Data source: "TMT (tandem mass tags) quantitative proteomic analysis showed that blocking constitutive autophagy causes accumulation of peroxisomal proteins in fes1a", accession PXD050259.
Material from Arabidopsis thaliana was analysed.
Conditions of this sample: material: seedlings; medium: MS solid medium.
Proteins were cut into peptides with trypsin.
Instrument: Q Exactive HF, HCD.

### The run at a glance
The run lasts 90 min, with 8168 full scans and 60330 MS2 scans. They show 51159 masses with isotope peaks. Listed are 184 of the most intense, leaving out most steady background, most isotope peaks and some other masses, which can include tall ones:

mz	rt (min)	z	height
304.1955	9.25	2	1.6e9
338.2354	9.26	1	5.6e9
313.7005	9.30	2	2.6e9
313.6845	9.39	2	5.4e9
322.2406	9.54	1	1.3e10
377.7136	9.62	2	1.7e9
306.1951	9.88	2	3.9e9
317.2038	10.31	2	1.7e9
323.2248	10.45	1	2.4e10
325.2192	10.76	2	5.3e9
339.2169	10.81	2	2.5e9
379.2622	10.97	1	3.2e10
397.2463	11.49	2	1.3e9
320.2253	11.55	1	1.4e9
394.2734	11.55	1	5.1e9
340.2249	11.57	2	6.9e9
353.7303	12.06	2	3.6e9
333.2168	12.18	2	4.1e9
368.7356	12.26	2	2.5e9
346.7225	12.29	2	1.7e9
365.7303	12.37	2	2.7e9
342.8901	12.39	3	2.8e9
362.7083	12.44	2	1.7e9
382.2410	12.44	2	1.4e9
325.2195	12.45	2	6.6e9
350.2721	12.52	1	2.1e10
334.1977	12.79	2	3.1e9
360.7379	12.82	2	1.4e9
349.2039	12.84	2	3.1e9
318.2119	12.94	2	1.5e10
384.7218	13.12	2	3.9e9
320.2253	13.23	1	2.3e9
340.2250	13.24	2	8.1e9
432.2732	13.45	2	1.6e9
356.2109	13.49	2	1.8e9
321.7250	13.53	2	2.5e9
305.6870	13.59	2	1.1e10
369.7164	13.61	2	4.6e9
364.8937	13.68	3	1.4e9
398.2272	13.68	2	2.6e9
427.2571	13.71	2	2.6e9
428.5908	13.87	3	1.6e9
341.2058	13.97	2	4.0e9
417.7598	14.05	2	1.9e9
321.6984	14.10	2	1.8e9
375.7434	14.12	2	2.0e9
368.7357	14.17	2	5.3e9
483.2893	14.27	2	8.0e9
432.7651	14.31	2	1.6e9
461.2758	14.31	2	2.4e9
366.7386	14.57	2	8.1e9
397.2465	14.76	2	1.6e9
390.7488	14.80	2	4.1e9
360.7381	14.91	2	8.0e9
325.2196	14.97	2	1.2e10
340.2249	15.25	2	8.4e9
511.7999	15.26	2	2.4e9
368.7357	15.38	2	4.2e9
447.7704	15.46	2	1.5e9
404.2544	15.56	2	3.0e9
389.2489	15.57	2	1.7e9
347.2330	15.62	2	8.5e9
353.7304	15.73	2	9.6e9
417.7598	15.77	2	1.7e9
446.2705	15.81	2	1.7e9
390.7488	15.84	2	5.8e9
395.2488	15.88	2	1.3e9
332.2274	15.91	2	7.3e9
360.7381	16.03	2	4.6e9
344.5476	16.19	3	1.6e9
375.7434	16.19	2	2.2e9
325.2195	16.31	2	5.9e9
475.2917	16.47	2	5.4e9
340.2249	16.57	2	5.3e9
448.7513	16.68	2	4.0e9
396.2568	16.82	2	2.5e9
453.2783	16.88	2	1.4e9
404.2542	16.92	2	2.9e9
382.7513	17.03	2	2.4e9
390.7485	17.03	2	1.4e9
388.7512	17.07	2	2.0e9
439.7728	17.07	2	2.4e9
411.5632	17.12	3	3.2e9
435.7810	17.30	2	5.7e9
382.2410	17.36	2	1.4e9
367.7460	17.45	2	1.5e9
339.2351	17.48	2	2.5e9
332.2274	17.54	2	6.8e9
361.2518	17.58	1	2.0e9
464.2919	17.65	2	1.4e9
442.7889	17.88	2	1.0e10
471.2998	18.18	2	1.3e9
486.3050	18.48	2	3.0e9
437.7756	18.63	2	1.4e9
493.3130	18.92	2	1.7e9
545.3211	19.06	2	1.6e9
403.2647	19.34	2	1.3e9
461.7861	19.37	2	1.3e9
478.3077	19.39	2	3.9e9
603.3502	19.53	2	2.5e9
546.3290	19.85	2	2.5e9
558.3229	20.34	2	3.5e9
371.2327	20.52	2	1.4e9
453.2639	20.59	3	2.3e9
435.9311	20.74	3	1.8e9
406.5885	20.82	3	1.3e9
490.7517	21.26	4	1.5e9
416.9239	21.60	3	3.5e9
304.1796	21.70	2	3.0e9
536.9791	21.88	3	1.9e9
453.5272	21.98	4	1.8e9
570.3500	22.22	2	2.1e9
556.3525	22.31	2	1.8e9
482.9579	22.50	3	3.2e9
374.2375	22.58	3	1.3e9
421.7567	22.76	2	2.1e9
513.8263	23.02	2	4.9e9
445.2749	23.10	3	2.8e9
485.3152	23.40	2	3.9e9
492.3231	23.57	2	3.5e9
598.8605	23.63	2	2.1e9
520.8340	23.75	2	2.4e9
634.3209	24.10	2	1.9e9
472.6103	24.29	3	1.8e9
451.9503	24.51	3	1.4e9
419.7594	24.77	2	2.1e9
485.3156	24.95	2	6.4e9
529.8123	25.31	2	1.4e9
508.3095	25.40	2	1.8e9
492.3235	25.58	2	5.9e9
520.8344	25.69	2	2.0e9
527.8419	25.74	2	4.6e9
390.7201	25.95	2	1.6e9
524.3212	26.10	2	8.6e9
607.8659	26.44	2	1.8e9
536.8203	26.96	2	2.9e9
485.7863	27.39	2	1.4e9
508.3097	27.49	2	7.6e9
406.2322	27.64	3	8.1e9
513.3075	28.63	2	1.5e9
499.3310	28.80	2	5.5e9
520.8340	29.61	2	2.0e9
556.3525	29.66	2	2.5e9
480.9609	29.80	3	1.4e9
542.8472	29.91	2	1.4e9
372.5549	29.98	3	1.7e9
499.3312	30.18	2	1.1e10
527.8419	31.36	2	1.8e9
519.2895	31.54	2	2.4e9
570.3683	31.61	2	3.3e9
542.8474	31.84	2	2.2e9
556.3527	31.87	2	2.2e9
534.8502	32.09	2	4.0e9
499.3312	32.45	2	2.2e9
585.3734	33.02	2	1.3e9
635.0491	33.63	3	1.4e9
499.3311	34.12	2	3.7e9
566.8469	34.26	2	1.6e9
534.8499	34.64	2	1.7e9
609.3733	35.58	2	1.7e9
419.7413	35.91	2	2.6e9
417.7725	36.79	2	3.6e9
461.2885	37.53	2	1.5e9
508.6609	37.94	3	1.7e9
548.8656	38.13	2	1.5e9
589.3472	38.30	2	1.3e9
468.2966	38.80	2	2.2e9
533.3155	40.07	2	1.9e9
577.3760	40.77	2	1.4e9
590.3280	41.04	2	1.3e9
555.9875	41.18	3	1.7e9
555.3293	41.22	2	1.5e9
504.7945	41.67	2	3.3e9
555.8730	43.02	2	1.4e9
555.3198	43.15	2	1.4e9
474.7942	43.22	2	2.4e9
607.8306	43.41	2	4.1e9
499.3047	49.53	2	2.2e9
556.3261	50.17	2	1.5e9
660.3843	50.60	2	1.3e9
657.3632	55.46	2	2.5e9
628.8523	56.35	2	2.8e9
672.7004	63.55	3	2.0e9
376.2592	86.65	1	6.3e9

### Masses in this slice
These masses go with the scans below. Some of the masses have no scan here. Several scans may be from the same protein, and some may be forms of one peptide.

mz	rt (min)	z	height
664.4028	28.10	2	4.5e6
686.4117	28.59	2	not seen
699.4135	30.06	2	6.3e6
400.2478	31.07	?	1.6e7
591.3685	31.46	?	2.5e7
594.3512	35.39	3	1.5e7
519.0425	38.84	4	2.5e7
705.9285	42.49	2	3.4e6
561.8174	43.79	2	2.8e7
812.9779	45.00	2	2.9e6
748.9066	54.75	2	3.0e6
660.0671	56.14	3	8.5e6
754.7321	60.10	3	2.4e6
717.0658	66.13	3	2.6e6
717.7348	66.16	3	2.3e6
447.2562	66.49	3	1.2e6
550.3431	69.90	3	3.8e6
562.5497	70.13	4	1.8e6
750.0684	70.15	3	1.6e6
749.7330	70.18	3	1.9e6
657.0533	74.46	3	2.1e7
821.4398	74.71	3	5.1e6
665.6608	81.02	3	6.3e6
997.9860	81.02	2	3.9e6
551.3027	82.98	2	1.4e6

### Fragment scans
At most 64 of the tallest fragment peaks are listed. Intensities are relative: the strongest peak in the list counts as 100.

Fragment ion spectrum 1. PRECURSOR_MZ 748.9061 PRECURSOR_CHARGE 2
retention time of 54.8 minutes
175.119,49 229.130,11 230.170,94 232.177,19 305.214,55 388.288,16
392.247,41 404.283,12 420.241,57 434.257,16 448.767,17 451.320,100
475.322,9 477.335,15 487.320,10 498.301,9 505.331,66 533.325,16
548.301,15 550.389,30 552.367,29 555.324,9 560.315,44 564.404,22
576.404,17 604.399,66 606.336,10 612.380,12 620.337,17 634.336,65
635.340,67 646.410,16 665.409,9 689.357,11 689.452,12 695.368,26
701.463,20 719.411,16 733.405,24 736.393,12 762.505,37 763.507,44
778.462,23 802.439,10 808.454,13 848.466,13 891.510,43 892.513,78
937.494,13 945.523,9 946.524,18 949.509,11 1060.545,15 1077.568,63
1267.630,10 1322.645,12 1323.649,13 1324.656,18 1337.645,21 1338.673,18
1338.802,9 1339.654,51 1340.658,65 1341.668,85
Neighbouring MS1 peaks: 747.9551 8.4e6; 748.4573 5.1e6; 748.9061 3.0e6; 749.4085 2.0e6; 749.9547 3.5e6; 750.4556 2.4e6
Best candidate: (+304.21)-DQFLEASGVAR
Est. probability: 0.99
Protein: phosphoglucomutase (alpha-D-glucose-1,6-bisphosphate-dependent) (AT9943_LOCUS5174, A0A7G2E3S3)
Peak assignments:
1077.568,y10
420.241,b1
305.214,intact tag
175.119,y1
560.315,y6
392.247,a1
695.368,b3
1060.545,y10-NH3
548.301,b2
937.494,b5
808.454,b4
229.130,y2-NH3
949.509,y9
689.357,y7
802.439,y8

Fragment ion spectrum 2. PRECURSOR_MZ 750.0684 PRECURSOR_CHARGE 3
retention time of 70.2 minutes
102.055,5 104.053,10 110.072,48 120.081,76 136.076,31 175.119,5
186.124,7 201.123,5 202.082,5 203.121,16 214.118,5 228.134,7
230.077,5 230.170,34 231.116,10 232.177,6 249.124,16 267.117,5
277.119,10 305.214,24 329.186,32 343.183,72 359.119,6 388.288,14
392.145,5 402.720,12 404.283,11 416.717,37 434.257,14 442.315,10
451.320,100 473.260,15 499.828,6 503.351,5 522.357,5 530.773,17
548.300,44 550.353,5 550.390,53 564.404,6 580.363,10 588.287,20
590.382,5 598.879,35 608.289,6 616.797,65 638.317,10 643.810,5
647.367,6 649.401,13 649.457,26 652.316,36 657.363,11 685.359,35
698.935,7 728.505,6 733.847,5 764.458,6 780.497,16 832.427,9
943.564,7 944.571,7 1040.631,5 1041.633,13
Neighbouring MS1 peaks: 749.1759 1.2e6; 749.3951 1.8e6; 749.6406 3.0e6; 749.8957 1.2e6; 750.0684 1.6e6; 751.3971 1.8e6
Best candidate: (+304.21)-ENHFLDDGAYMVVK(+304.21) via the M+2 peak
Est. probability: 0.99
Protein: phosphoglucomutase (alpha-D-glucose-1,6-bisphosphate-dependent) (AT9943_LOCUS5174, A0A7G2E3S3)
Peak assignments:
451.320,y1
120.081,F immonium
343.183,b3^2
616.797,b8^2
550.390,y2
110.072,H immonium
548.300,b2
416.717,b4^2
652.316,b9^2
685.359,b3
136.076,Y immonium
649.457,y3
305.214,intact tag
588.287,b7^2
530.773,b6^2
780.497,y4
203.121,internal MV-CO
473.260,b5^2
434.257,b1
657.363,a3
231.116,internal MV
104.053,M immonium
832.427,b4
944.571,y5 M+1
943.564,y5
359.119,internal DDGA
608.289,b8-NH3^2
733.847,b10^2
102.055,E immonium

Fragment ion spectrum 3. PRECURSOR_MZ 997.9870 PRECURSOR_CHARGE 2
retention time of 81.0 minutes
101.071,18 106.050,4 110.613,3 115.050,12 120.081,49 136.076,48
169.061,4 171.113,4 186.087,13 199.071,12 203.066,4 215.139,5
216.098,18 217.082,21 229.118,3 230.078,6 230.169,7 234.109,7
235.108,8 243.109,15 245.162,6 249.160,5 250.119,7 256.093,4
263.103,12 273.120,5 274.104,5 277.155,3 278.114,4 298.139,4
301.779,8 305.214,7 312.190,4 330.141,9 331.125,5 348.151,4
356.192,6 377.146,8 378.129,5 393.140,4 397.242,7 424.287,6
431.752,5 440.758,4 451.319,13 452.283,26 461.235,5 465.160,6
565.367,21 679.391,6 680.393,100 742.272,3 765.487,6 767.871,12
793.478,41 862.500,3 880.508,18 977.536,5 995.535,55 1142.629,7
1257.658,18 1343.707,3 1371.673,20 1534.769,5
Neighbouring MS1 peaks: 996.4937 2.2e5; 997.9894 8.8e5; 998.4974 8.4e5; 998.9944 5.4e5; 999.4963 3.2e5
Best candidate: (+304.21)-FLDISDFDNYIGGQS
Est. probability: 0.99
Protein: phosphoglucomutase (alpha-D-glucose-1,6-bisphosphate-dependent) (AT9943_LOCUS5174, A0A7G2E3S3)
Peak assignments:
680.393,b3
995.535,b6
120.081,F immonium
136.076,Y immonium
793.478,b4
452.283,b1
565.367,b2
217.082,y2-NH3
1371.673,b9
880.508,b5
216.098,y2-H2O
101.071,Q immonium
243.109,internal GGQ
186.087,internal GQ
263.103,internal DF
115.050,internal GG
330.141,y4-H2O
235.108,internal DF-CO
377.146,internal FDN
250.119,internal NY-CO
234.109,y2
305.214,intact tag
356.192,internal IGGQ
465.160,internal SDFD
765.487,a4
230.078,internal DN
424.287,a1
378.129,internal DFD
273.120,y3-H2O
249.160,internal YI-CO
331.125,y4-NH3
461.235,y5
274.104,y3-NH3
171.113,internal IG
106.050,y1
278.114,internal NY
393.140,internal DNY
203.066,internal SD
348.151,y4
229.118,internal LD
277.155,internal YI
862.500,b5-H2O

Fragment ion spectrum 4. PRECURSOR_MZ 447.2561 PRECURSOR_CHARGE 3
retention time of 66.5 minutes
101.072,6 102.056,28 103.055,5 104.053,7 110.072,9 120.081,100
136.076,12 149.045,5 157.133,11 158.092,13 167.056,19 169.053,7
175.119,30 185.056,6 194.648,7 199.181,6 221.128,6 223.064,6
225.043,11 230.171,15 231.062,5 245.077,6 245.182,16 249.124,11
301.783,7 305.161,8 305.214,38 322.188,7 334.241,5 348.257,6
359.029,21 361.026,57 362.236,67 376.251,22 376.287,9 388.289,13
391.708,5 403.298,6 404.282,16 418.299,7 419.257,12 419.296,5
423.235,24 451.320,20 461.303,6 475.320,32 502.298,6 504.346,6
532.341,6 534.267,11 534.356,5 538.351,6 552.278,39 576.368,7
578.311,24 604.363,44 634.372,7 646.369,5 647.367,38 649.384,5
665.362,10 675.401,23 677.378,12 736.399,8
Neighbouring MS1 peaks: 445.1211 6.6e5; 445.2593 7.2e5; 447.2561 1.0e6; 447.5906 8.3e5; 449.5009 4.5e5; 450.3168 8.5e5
Best candidate: (+304.21)-GIEAIETFR
Est. probability: 0.99
Protein: phosphoglucomutase (alpha-D-glucose-1,6-bisphosphate-dependent) (AT9943_LOCUS5174, A0A7G2E3S3)
Peak assignments:
120.081,F immonium
362.236,b1
604.363,b3
552.278,y4
305.214,intact tag
475.320,b2
175.119,y1
102.056,E immonium
423.235,y3
675.401,b4
158.092,y1-NH3
534.267,y4-H2O
249.124,internal TF
665.362,y5
736.399,y6
305.161,y2-NH3
576.368,a3
322.188,y2
221.128,internal TF-CO
334.241,a1

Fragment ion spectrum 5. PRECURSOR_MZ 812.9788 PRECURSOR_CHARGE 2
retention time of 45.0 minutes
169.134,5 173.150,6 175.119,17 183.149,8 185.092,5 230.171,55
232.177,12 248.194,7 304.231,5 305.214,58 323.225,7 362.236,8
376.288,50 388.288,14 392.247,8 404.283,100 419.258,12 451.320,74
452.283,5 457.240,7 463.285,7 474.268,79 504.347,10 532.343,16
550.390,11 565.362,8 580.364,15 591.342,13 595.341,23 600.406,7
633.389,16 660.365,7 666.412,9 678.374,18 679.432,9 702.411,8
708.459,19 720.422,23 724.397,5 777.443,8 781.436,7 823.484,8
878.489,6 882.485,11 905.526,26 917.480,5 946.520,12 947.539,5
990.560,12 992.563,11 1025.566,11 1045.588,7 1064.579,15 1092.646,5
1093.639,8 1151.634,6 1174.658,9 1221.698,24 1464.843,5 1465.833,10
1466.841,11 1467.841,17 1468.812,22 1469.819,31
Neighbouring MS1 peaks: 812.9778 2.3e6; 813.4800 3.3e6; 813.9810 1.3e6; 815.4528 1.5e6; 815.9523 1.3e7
Best candidate: (+304.21)-GGLTSPEVEK(+304.21)
Est. probability: 0.90
Protein: phosphoglucomutase (alpha-D-glucose-1,6-bisphosphate-dependent) (AT9943_LOCUS5174, A0A7G2E3S3)
Peak assignments:
451.320,y1
305.214,intact tag
905.526,y5
595.341,y8-NH3^2
720.422,b5
633.389,b4
532.343,b3
580.364,y2
946.520,b7
419.258,b2
992.563,y6
504.347,a3
679.432,y3
702.411,b5-H2O
362.236,b1
1045.588,b8

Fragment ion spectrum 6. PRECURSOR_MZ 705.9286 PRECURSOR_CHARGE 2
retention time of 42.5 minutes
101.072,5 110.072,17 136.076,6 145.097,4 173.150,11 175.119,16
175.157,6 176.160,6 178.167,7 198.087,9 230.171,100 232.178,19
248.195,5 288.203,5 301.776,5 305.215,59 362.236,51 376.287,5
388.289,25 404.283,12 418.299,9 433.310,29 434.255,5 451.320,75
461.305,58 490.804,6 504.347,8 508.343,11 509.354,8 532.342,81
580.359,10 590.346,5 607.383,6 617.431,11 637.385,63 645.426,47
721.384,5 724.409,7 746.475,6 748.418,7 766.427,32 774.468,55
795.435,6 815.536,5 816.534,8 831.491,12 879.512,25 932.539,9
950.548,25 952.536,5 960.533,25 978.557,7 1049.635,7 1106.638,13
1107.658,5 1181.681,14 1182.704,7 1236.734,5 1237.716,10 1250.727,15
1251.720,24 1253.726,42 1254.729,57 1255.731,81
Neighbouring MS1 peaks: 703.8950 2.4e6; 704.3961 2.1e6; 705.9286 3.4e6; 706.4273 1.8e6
Best candidate: (+304.21)-GVALEGEK(+304.21)
Est. probability: 0.99
Protein: phosphoglucomutase (alpha-D-glucose-1,6-bisphosphate-dependent) (AT9943_LOCUS5174, A0A7G2E3S3)
Peak assignments:
532.342,b3
451.320,y1
637.385,y3
305.215,intact tag
461.305,b2
774.468,b5
362.236,b1
645.426,b4
766.427,y4
433.310,a2
960.533,b7
879.512,y5
950.548,y6
831.491,b6
617.431,a4
580.359,y2
932.539,y6-H2O
504.347,a3
748.418,y4-H2O
746.475,a5

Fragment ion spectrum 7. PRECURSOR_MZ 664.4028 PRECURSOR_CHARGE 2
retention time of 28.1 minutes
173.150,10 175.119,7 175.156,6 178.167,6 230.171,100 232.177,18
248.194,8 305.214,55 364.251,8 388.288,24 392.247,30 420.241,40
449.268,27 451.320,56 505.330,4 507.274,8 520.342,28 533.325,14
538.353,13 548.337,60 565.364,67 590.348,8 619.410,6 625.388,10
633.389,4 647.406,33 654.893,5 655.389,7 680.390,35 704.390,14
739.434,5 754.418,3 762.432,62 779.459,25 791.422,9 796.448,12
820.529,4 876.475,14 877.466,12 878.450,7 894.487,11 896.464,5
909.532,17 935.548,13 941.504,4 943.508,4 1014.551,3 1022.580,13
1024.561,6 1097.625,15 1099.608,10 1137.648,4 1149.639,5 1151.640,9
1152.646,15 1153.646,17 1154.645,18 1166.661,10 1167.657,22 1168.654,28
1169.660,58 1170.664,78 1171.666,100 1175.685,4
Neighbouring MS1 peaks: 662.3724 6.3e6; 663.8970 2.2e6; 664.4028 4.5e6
Best candidate: (+304.21)-SGVVDNK(+304.21) via the M+1 peak
Est. probability: 0.99
Protein: phosphoglucomutase (alpha-D-glucose-1,6-bisphosphate-dependent) (AT9943_LOCUS5174, A0A7G2E3S3)
Peak assignments:
565.364,y2
762.432,b5
548.337,b3
451.320,y1
305.214,intact tag
680.390,y3
647.406,b4
392.247,b1
520.342,a3
449.268,b2
779.459,y4
876.475,b6
935.548,y6
364.251,a1
655.389,parent-NH3^2
619.410,a4
654.893,parent-H2O^2

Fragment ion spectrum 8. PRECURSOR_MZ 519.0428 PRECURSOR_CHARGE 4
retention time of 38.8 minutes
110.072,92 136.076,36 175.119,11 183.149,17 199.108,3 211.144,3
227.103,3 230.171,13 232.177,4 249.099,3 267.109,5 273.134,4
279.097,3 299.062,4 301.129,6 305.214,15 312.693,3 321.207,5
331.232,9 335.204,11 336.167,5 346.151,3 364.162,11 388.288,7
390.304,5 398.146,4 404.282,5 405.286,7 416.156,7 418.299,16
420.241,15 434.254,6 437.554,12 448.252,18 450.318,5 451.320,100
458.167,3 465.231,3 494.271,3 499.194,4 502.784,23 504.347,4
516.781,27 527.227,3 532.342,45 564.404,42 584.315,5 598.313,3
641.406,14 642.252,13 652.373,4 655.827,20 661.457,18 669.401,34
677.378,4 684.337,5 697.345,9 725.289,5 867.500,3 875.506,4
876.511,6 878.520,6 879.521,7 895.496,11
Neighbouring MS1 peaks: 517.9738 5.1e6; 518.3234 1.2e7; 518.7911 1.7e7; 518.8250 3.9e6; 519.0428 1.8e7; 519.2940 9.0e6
Best candidate: (+304.21)-INHPEHYDTPLK(+304.21) via the M+1 peak
Est. probability: 0.99
Protein: phosphoglucomutase (alpha-D-glucose-1,6-bisphosphate-dependent) (AT9943_LOCUS5174, A0A7G2E3S3)
Peak assignments:
451.320,y1
110.072,H immonium
532.342,b2
564.404,y2
136.076,Y immonium
669.401,b3
516.781,b6^2
655.827,b8^2
448.252,b5^2
661.457,y3
183.149,internal PL-CO
418.299,b1
305.214,intact tag
641.406,a3
642.252,internal PEHYD
437.554,b8^3
364.162,internal HPE
335.204,b3^2
895.496,b5
697.345,b9-H2O^2
331.232,y3^2
416.156,internal HYD
301.129,internal HY
390.304,a1
267.109,internal EH
652.373,b3-NH3
273.134,internal HY-CO
504.347,a2
199.108,internal TP
227.103,internal PE
249.099,internal EH-H2O
598.313,b7^2
346.151,internal HPE-H2O
211.144,internal PL
279.097,internal YD
867.500,a5
527.227,internal PEHY

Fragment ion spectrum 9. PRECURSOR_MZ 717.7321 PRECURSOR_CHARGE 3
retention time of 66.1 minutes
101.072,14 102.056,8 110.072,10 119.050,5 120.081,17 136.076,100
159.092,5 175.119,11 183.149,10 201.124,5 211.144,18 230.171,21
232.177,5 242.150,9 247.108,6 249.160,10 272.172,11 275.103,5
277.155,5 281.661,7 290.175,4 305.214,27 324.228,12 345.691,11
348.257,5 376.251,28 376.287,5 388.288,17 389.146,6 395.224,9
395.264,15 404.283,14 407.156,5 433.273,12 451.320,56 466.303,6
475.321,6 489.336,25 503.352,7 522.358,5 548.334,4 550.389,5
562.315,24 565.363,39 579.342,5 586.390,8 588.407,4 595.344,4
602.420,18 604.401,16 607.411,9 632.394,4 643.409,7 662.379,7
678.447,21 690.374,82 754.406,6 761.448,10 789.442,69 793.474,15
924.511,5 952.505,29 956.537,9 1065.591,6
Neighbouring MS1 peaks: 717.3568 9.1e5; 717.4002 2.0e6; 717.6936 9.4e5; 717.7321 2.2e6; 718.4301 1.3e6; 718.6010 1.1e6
Best candidate: (+304.21)-AGEQVYIQYDLNK(+304.21) via the M+2 peak
Est. probability: 0.98
Protein: [Fructose-bisphosphate aldolase]-lysine N-methyltransferase, chloroplastic (LSMT-L, Q9XI84)
Peak assignments:
136.076,Y immonium
690.374,b4
789.442,b5
451.320,y1
565.363,y2
952.505,b6
376.251,b1
305.214,intact tag
562.315,b3
678.447,y3
793.474,y4
101.072,Q immonium
433.273,b2
761.448,a5
249.160,internal YI-CO
242.150,internal IQ
956.537,y5
102.056,E immonium
662.379,a4
1065.591,b7
924.511,a6
348.257,a1
407.156,internal QYD
277.155,internal YI
548.334,y2-NH3

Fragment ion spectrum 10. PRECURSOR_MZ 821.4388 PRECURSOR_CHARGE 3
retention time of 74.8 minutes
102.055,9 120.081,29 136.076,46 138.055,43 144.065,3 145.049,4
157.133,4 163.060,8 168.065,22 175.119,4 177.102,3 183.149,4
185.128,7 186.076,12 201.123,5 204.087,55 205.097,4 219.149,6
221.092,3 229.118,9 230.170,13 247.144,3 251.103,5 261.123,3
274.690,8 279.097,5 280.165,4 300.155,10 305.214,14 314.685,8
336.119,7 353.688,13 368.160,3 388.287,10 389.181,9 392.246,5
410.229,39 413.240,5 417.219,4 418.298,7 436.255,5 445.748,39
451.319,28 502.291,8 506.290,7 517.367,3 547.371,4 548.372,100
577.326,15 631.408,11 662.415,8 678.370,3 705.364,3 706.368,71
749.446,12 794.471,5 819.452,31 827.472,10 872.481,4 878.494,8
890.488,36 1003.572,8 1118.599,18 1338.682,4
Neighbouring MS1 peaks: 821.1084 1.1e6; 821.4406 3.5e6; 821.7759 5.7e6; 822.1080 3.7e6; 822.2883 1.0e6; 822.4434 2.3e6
Best candidate: (+304.21)-SNAELALDYGFVESNPK(+304.21)
Est. probability: 0.99
Protein: [Fructose-bisphosphate aldolase]-lysine N-methyltransferase, chloroplastic (LSMT-L, Q9XI84)
Peak assignments:
548.372,y2
706.368,b4
136.076,Y immonium
890.488,b6
819.452,b5
120.081,F immonium
451.319,y1
1118.599,b8
577.326,b3
305.214,intact tag
749.446,y4
300.155,internal ALD
229.118,internal LD
102.055,E immonium
878.494,y5
274.690,y2^2
1003.572,b7
662.415,y3
185.128,internal LA
506.290,b2
336.119,internal DYG
219.149,internal FV-CO
251.103,internal DY-CO
201.123,internal LD-CO
413.240,internal LALD
392.246,b1
279.097,internal DY
205.097,internal GF
157.133,internal LA-CO
1338.682,b10
872.481,b6-H2O
678.370,a4
368.160,internal YGF
221.092,internal YG
247.144,internal FV
177.102,internal GF-CO

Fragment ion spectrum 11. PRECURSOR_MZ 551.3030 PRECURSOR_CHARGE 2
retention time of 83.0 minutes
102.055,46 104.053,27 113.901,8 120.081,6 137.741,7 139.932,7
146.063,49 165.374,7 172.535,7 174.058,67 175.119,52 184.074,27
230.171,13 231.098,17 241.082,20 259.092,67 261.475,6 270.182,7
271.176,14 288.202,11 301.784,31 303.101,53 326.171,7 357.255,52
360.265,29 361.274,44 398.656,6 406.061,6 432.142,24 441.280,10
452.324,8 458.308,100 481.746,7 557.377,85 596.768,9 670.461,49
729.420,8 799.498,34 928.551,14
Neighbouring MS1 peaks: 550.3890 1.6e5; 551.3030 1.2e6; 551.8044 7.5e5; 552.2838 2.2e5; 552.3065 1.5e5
Best candidate: (+42.01)-MEELVGLLR
Est. probability: 0.99
Protein: phosphoglucomutase (alpha-D-glucose-1,6-bisphosphate-dependent) (AT9943_LOCUS5174, A0A7G2E3S3)
Peak assignments:
458.308,y4
557.377,y5
174.058,b1
259.092,internal EE
303.101,b2
175.119,y1
146.063,a1
670.461,y6
102.055,E immonium
799.498,y7
104.053,M immonium
432.142,b3
241.082,internal EE-H2O
231.098,internal EE-CO
928.551,y8
271.176,y2-NH3
288.202,y2
441.280,y4-NH3
270.182,internal LVG

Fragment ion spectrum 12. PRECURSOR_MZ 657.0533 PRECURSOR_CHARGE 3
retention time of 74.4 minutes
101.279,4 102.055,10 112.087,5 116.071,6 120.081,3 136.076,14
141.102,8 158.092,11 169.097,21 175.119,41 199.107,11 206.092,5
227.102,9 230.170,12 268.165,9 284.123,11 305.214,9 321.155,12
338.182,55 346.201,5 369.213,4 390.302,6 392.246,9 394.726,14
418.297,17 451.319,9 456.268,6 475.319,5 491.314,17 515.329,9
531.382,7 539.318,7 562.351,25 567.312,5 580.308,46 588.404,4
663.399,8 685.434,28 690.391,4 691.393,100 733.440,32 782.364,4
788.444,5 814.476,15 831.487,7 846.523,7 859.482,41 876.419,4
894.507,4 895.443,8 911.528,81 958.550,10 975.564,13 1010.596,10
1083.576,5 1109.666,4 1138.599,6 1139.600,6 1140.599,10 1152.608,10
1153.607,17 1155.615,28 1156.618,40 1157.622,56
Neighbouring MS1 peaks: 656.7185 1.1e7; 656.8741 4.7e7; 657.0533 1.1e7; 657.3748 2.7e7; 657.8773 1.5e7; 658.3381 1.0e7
Best candidate: (+304.21)-SVAEPAVVPEGLGLVAR via the M+1 peak
Est. probability: 0.99
Protein: [Fructose-bisphosphate aldolase]-lysine N-methyltransferase, chloroplastic (LSMT-L, Q9XI84)
Peak assignments:
691.393,b4
911.528,y9
175.119,y1
859.482,b6
685.434,y7
562.351,b3
169.097,internal PA
491.314,b2
814.476,y8
199.107,internal EP-CO
158.092,y1-NH3
284.123,internal PEG
102.055,E immonium
958.550,b7
1010.596,y10
515.329,y5
392.246,b1
227.102,internal EP
305.214,intact tag
268.165,internal PAV
141.102,internal PA-CO
663.399,a4
831.487,a6
456.268,y9^2
788.444,b5
112.087,R-NH3 immonium
567.312,internal PEGLGL
894.507,y9-NH3
1109.666,y11

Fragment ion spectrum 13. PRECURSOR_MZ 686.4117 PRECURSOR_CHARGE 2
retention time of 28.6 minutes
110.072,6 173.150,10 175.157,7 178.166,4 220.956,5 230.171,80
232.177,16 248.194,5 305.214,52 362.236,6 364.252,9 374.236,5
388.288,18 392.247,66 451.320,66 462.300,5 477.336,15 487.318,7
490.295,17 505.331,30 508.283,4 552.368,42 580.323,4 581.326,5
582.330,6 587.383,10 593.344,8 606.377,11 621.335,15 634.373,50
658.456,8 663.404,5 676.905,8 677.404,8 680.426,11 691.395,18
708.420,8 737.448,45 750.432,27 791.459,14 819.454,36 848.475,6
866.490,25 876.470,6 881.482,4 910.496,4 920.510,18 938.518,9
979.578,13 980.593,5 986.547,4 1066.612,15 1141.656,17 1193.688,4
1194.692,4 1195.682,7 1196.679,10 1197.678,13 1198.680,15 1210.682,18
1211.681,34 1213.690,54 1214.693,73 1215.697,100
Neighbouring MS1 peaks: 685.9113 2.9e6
Best candidate: (+304.21)-SIEGQTK(+304.21) via the M+1 peak
Est. probability: 0.99
Protein: PHD finger protein ALFIN-LIKE 1 (AL1, Q9FFF5)
Peak assignments:
392.247,b1
451.320,y1
305.214,intact tag
634.373,b3
737.448,y4
552.368,y2
819.454,b5
505.331,b2
866.490,y5
691.395,b4
490.295,y6^2
477.336,a2
791.459,a5
979.578,y6
680.426,y3
606.377,a3
364.252,a1
677.404,parent-NH3^2
676.905,parent-H2O^2
487.318,b2-H2O
848.475,y5-H2O
663.404,y3-NH3

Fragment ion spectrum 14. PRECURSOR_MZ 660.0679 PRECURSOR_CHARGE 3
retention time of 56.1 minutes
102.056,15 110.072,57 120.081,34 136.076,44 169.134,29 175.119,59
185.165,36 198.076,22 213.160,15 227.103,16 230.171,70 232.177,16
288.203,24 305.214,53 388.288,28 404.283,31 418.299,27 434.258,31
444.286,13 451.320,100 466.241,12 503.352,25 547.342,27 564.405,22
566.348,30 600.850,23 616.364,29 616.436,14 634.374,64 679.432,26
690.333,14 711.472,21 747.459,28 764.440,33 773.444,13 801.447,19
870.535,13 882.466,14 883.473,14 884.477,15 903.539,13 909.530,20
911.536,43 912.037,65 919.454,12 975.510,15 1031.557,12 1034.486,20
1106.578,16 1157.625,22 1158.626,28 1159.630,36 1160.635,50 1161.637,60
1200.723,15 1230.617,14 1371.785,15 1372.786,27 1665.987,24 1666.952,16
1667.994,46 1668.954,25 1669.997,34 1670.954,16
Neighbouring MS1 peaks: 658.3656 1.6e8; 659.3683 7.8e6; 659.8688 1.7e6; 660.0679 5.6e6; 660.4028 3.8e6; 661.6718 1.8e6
Best candidate: (+304.21)-VVIRDSPEVLDK(+304.21)
Est. probability: 0.99
Protein: Probable pectin methyltransferase QUA3 (QUA3, Q93W95)
Peak assignments:
451.320,y1
305.214,intact tag
764.440,b11^2
404.283,b1
566.348,y2
679.432,y3
503.352,b2
600.850,b8^2
102.056,E immonium
616.436,b3
870.535,b5-NH3
444.286,b5^2

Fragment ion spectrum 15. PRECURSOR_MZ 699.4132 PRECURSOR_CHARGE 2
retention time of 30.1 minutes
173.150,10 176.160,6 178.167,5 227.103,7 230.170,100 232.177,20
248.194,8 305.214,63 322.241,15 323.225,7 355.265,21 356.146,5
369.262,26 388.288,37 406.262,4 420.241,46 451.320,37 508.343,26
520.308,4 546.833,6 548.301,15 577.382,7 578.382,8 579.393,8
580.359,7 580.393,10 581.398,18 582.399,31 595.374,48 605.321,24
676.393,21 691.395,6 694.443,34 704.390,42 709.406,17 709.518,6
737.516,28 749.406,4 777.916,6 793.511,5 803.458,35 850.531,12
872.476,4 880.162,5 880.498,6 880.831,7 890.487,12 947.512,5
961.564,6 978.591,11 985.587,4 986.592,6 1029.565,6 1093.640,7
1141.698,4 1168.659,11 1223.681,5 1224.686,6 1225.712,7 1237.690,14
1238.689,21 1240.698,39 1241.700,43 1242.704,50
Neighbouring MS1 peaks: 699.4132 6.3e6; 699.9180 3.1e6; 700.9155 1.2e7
Best candidate: (+304.21)-DQGVVSGK(+304.21)
Est. probability: 0.99
Protein: [Fructose-bisphosphate aldolase]-lysine N-methyltransferase, chloroplastic (LSMT-L, Q9XI84)
Peak assignments:
305.214,intact tag
595.374,y3
420.241,b1
704.390,b4
451.320,y1
803.458,b5
694.443,y4
508.343,y2
605.321,b3
676.393,a4
548.301,b2
850.531,y6
890.487,b6
978.591,y7
961.564,y7-NH3
793.511,y5
947.512,b7
872.476,b6-H2O
520.308,a2

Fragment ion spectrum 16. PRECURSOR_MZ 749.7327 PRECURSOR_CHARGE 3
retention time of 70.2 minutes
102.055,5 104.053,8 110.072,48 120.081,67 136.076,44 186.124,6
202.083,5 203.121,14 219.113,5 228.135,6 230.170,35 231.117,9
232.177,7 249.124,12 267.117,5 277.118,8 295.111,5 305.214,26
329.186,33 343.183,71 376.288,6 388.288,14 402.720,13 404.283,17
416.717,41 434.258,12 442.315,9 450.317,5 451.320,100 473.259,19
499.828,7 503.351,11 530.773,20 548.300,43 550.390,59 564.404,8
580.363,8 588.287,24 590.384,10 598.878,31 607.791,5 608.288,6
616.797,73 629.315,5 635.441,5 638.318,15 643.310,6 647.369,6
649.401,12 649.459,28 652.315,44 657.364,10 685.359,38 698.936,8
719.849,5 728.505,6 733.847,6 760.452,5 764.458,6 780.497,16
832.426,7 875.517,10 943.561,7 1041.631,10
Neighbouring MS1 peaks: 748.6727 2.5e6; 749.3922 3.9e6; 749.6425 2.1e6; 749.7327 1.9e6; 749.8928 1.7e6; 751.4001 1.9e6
Best candidate: (+304.21)-ENHFLDDGAYMVVK(+304.21) via the M+1 peak
Est. probability: 0.99
Protein: phosphoglucomutase (alpha-D-glucose-1,6-bisphosphate-dependent) (AT9943_LOCUS5174, A0A7G2E3S3)
Peak assignments:
451.320,y1
616.797,b8^2
343.183,b3^2
120.081,F immonium
550.390,y2
110.072,H immonium
652.315,b9^2
136.076,Y immonium
548.300,b2
416.717,b4^2
685.359,b3
649.459,y3
305.214,intact tag
588.287,b7^2
530.773,b6^2
473.259,b5^2
780.497,y4
203.121,internal MV-CO
434.258,b1
657.364,a3
231.117,internal MV
104.053,M immonium
832.426,b4
943.561,y5
643.310,b9-H2O^2
608.288,b8-NH3^2
733.847,b10^2
267.117,internal YM-CO
102.055,E immonium
607.791,b8-H2O^2
295.111,internal YM

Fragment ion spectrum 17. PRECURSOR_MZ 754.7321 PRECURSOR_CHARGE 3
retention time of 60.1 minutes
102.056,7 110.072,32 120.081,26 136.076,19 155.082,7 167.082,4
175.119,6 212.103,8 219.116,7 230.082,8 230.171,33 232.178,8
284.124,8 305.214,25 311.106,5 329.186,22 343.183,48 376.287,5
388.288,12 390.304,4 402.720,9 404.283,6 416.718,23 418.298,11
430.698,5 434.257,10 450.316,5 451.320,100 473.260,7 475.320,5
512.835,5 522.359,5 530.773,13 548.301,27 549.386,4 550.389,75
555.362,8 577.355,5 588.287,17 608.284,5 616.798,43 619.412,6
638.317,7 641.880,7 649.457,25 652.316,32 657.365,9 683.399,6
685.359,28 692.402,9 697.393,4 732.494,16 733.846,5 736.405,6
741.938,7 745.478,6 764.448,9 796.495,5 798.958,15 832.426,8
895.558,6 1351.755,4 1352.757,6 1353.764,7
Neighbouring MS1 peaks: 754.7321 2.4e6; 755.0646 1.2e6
Best candidate: (+304.21)-ENHFLDDGAYM(+15.99)VVK(+304.21)
Est. probability: 0.99
Protein: phosphoglucomutase (alpha-D-glucose-1,6-bisphosphate-dependent) (AT9943_LOCUS5174, A0A7G2E3S3)
Peak assignments:
451.320,y1
550.389,y2
343.183,b3^2
616.798,b8^2
652.316,b9^2
110.072,H immonium
685.359,b3
548.301,b2
120.081,F immonium
649.457,y3
305.214,intact tag
416.718,b4^2
136.076,Y immonium
588.287,b7^2
732.494,y4-CH4SO
530.773,b6^2
434.257,b1
657.365,a3
832.426,b4
473.260,b5^2
102.056,E immonium
895.558,y5-CH4SO
796.495,y4
311.106,internal YM(+15.99)
733.846,b10^2
608.284,b8-NH3^2

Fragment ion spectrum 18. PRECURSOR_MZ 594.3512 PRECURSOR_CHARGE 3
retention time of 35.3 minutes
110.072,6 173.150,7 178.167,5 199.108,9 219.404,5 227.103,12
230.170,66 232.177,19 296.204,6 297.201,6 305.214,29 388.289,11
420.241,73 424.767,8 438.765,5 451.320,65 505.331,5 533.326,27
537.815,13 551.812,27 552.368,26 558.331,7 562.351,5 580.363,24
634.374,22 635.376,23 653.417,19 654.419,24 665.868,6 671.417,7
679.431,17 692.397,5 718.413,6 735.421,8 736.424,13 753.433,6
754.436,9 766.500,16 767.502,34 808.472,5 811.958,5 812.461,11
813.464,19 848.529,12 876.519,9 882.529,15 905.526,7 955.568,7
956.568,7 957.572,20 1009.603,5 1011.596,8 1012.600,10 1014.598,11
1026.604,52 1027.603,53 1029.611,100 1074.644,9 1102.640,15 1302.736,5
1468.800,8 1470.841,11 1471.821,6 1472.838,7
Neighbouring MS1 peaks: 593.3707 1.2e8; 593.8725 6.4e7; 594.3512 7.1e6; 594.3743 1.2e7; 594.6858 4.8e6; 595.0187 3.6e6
Against scan 5, this peptide measures about 156.09 Da heavier. The peaks in common include scan 5's y1, y2, y3 and y5. Moved by the same mass: scan 5's b5 to 876.519 (b6 here).
Best candidate: (+304.21)-RGGLTSPEVEK(+304.21)
Est. probability: 0.99
Protein: phosphoglucomutase (alpha-D-glucose-1,6-bisphosphate-dependent) (AT9943_LOCUS5174, A0A7G2E3S3)
Peak assignments:
451.320,y1
305.214,intact tag
551.812,b8^2
580.363,y2
679.431,y3
848.529,a6
876.519,b6
671.417,b4-NH3
558.331,b3-NH3
956.568,b7-H2O M+1
955.568,b7-H2O
905.526,y5
665.868,b10^2
562.351,y2-H2O
438.765,b6^2
808.472,y4

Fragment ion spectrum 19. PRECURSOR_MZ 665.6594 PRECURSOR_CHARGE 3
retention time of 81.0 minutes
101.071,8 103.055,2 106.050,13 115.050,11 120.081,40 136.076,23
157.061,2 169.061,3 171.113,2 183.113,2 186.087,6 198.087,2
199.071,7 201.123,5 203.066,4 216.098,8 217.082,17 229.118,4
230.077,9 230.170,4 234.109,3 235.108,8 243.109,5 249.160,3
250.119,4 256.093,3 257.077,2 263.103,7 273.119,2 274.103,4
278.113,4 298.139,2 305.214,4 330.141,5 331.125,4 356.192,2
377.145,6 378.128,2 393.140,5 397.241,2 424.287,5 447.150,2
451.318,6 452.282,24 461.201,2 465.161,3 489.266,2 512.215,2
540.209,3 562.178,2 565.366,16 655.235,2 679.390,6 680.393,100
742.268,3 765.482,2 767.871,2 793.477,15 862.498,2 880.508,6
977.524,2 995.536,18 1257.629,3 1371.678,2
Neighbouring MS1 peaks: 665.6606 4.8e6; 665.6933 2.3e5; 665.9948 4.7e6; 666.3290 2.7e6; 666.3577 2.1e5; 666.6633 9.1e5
The same neutral mass as scan 3, at another charge and at about the same time. The peaks in common include that scan's b2, b3, b4, b5, b6, b9, y1 and y2.
Best candidate: (+304.21)-FLDISDFDNYIGGQS
Est. probability: 0.99
Protein: phosphoglucomutase (alpha-D-glucose-1,6-bisphosphate-dependent) (AT9943_LOCUS5174, A0A7G2E3S3)
Peak assignments:
680.393,b3
120.081,F immonium
452.282,b1
136.076,Y immonium
995.536,b6
217.082,y2-NH3
565.366,b2
793.477,b4
106.050,y1
115.050,internal GG
230.077,internal DN
216.098,y2-H2O
101.071,Q immonium
235.108,internal DF-CO
263.103,internal DF
186.087,internal GQ
880.508,b5
377.145,internal FDN
393.140,internal DNY
243.109,internal GGQ
330.141,y4-H2O
424.287,a1
201.123,internal IS
274.103,y3-NH3
278.113,internal NY
250.119,internal NY-CO
229.118,internal LD
305.214,intact tag
331.125,y4-NH3
203.066,internal SD
1257.629,b8
465.161,internal SDFD
234.109,y2
540.209,internal FDNY
862.498,b5-H2O
378.128,internal DFD
171.113,internal IG
1371.678,b9
273.119,y3-H2O
183.113,internal IS-H2O
765.482,a4
977.524,b6-H2O
356.192,internal IGGQ

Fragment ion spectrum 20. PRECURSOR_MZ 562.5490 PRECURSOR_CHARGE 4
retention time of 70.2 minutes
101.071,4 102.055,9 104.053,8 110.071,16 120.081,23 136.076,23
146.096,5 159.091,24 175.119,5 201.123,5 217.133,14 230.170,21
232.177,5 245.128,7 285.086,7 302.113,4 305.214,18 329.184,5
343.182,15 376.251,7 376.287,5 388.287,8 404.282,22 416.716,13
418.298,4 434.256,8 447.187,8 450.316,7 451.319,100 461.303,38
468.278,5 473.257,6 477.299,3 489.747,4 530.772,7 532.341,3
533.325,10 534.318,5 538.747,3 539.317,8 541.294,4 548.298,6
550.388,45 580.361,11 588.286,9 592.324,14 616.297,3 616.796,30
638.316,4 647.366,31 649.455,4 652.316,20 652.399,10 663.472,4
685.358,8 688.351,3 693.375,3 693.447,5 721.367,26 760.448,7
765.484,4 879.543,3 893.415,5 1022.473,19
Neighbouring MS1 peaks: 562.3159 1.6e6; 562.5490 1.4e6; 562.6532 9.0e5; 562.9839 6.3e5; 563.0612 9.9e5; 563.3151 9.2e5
Best candidate: (+304.21)-ENHFLDDGAYMVVK(+304.21) via the M+1 peak
Est. probability: 0.99
Protein: phosphoglucomutase (alpha-D-glucose-1,6-bisphosphate-dependent) (AT9943_LOCUS5174, A0A7G2E3S3)
Peak assignments:
451.319,y1
550.388,y2
616.796,b8^2
136.076,Y immonium
120.081,F immonium
652.316,b9^2
305.214,intact tag
110.071,H immonium
343.182,b3^2
416.716,b4^2
588.286,b7^2
102.055,E immonium
685.358,b3
104.053,M immonium
434.256,b1
530.772,b6^2
548.298,b2
473.257,b5^2
649.455,y3

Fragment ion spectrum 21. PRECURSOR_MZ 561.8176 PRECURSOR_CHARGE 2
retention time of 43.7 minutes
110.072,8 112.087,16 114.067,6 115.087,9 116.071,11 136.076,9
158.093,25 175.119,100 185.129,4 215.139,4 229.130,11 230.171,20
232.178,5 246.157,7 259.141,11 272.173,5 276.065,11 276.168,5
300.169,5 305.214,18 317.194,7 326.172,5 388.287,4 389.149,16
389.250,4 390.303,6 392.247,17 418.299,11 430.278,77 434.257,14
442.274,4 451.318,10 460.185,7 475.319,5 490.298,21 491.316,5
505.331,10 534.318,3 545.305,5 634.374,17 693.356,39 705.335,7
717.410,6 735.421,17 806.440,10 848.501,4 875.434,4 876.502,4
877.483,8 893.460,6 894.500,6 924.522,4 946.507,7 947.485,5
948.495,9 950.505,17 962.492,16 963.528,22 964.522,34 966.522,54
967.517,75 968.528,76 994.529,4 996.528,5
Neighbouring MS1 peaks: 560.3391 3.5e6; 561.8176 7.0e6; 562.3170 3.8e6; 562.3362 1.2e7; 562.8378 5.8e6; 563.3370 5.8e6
Best candidate: (+304.21)-IC(+57.02)DLAAR
Est. probability: 0.99
Protein: phosphoglucomutase (alpha-D-glucose-1,6-bisphosphate-dependent) (AT9943_LOCUS5174, A0A7G2E3S3)
Peak assignments:
175.119,y1
430.278,y4
693.356,b3
158.093,y1-NH3
305.214,intact tag
112.087,R-NH3 immonium
389.149,internal C(+57.02)DL
418.299,b1
229.130,y2-NH3
806.440,b4
877.483,b5
317.194,y3
705.335,y6
246.157,y2
460.185,internal C(+57.02)DLA
390.303,a1
300.169,y3-NH3
545.305,y5
Another precursor seems to contribute: (+304.21)-SLETLTR, 2+, precursor 562.34. Ions: y2 276.168, y3 389.250, y4 490.298, b2 505.331, b3 634.374, b4 735.421, b5 848.501

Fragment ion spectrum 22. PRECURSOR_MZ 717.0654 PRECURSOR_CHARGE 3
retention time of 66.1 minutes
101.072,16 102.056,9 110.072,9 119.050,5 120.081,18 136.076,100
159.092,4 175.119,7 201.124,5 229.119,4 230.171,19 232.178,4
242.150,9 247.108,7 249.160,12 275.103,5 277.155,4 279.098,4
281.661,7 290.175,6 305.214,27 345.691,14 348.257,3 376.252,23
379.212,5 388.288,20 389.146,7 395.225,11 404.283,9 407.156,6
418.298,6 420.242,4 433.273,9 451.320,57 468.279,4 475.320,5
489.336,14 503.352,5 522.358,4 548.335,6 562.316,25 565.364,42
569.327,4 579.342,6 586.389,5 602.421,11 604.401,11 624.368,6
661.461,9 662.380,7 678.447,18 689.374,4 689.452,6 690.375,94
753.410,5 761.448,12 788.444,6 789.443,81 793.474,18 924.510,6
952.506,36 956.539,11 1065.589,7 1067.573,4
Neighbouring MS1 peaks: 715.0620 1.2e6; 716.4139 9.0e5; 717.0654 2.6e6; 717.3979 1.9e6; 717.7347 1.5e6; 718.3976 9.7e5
Best candidate: (+304.21)-AGEQVYIQYDLNK(+304.21)
Est. probability: 0.99
Protein: [Fructose-bisphosphate aldolase]-lysine N-methyltransferase, chloroplastic (LSMT-L, Q9XI84)
Peak assignments:
136.076,Y immonium
690.375,b4
789.443,b5
451.320,y1
565.364,y2
952.506,b6
305.214,intact tag
562.316,b3
376.252,b1
678.447,y3
793.474,y4
101.072,Q immonium
249.160,internal YI-CO
761.448,a5
956.539,y5
242.150,internal IQ
102.056,E immonium
433.273,b2
662.380,a4
1065.589,b7
924.510,a6
407.156,internal QYD
548.335,y2-NH3
201.124,internal DL-CO
279.098,internal YD
229.119,internal DL
1067.573,y6-NH3
277.155,internal YI
348.257,a1

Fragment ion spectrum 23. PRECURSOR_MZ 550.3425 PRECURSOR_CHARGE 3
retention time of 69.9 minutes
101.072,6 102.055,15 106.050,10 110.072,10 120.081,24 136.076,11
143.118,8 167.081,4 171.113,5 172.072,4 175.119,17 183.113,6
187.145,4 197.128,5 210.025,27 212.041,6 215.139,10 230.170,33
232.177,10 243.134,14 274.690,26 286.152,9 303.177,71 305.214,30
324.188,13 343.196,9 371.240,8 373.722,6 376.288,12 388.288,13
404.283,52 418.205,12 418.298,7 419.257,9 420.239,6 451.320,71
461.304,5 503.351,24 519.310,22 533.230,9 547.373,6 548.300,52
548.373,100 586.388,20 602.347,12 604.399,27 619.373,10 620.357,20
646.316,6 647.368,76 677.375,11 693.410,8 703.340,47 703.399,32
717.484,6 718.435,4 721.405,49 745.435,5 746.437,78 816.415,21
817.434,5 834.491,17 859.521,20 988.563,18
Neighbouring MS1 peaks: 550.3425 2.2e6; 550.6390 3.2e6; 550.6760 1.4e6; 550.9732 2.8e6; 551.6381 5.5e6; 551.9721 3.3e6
Best candidate: (+304.21)-NEVVLEIPK(+304.21)
Est. probability: 0.99
Protein: [Fructose-bisphosphate aldolase]-lysine N-methyltransferase, chloroplastic (LSMT-L, Q9XI84)
Peak assignments:
548.373,y2
746.437,b4
647.368,b3
451.320,y1
548.300,b2
305.214,intact tag
274.690,y2^2
859.521,b5
988.563,b6
102.055,E immonium
619.373,a3
419.257,b1
Another precursor seems to contribute: (+304.21)-VDTTILGLDDQR, 3+, precursor 550.64. Ions: y1 175.119, y2 303.177, y3 418.205, b2 519.310, y4 533.230, b3 620.357, y5 646.316, y6 703.340, b4 721.405, b5 834.491

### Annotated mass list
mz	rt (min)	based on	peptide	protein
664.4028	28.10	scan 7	(+304.21)-SGVVDNK(+304.21) via the M+1 peak	phosphoglucomutase (alpha-D-glucose-1,6-bisphosphate-dependent) (A0A7G2E3S3)
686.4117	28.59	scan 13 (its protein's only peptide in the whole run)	(+304.21)-SIEGQTK(+304.21) via the M+1 peak	AL1 (rests on one peptide)
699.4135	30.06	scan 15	(+304.21)-DQGVVSGK(+304.21)	LSMT-L
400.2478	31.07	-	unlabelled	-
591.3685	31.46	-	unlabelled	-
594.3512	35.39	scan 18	(+304.21)-RGGLTSPEVEK(+304.21)	phosphoglucomutase (alpha-D-glucose-1,6-bisphosphate-dependent) (A0A7G2E3S3)
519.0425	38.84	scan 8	(+304.21)-INHPEHYDTPLK(+304.21) via the M+1 peak	phosphoglucomutase (alpha-D-glucose-1,6-bisphosphate-dependent) (A0A7G2E3S3)
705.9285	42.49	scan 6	(+304.21)-GVALEGEK(+304.21)	phosphoglucomutase (alpha-D-glucose-1,6-bisphosphate-dependent) (A0A7G2E3S3)
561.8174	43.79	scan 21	(+304.21)-IC(+57.02)DLAAR	phosphoglucomutase (alpha-D-glucose-1,6-bisphosphate-dependent) (A0A7G2E3S3)
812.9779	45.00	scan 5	(+304.21)-GGLTSPEVEK(+304.21)	phosphoglucomutase (alpha-D-glucose-1,6-bisphosphate-dependent) (A0A7G2E3S3)
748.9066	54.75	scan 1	(+304.21)-DQFLEASGVAR	phosphoglucomutase (alpha-D-glucose-1,6-bisphosphate-dependent) (A0A7G2E3S3)
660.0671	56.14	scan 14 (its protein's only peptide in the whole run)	(+304.21)-VVIRDSPEVLDK(+304.21)	QUA3 (rests on one peptide)
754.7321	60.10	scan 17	(+304.21)-ENHFLDDGAYM(+15.99)VVK(+304.21)	phosphoglucomutase (alpha-D-glucose-1,6-bisphosphate-dependent) (A0A7G2E3S3)
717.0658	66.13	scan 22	(+304.21)-AGEQVYIQYDLNK(+304.21)	LSMT-L
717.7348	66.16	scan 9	(+304.21)-AGEQVYIQYDLNK(+304.21) via the M+2 peak	LSMT-L
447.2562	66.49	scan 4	(+304.21)-GIEAIETFR	phosphoglucomutase (alpha-D-glucose-1,6-bisphosphate-dependent) (A0A7G2E3S3)
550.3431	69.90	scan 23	(+304.21)-NEVVLEIPK(+304.21)	LSMT-L
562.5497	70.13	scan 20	(+304.21)-ENHFLDDGAYMVVK(+304.21) via the M+1 peak	phosphoglucomutase (alpha-D-glucose-1,6-bisphosphate-dependent) (A0A7G2E3S3)
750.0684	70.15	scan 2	(+304.21)-ENHFLDDGAYMVVK(+304.21) via the M+2 peak	phosphoglucomutase (alpha-D-glucose-1,6-bisphosphate-dependent) (A0A7G2E3S3)
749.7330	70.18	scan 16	(+304.21)-ENHFLDDGAYMVVK(+304.21) via the M+1 peak	phosphoglucomutase (alpha-D-glucose-1,6-bisphosphate-dependent) (A0A7G2E3S3)
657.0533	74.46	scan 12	(+304.21)-SVAEPAVVPEGLGLVAR via the M+1 peak	LSMT-L
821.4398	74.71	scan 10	(+304.21)-SNAELALDYGFVESNPK(+304.21)	LSMT-L
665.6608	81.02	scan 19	(+304.21)-FLDISDFDNYIGGQS	phosphoglucomutase (alpha-D-glucose-1,6-bisphosphate-dependent) (A0A7G2E3S3)
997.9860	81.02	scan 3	(+304.21)-FLDISDFDNYIGGQS	phosphoglucomutase (alpha-D-glucose-1,6-bisphosphate-dependent) (A0A7G2E3S3)
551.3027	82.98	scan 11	(+42.01)-MEELVGLLR	phosphoglucomutase (alpha-D-glucose-1,6-bisphosphate-dependent) (A0A7G2E3S3)

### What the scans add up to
- Scans 1, 2, 3, 4, 5, 6, 7, 8, 11, 16, 17, 18, 19, 20 and 21: 11 peptides of phosphoglucomutase (alpha-D-glucose-1,6-bisphosphate-dependent) (AT9943_LOCUS5174, A0A7G2E3S3). These scans cover residues 1-9, 249-256, 365-382, 420-431, 509-515, 600-613, 661-669 and 758-783 of its 783 residues.
- Scans 9, 10, 12, 15, 22 and 23: 5 peptides of [Fructose-bisphosphate aldolase]-lysine N-methyltransferase, chloroplastic (LSMT-L, Q9XI84). These scans cover residues 58-82, 88-96 and 273-302 of its 482 residues.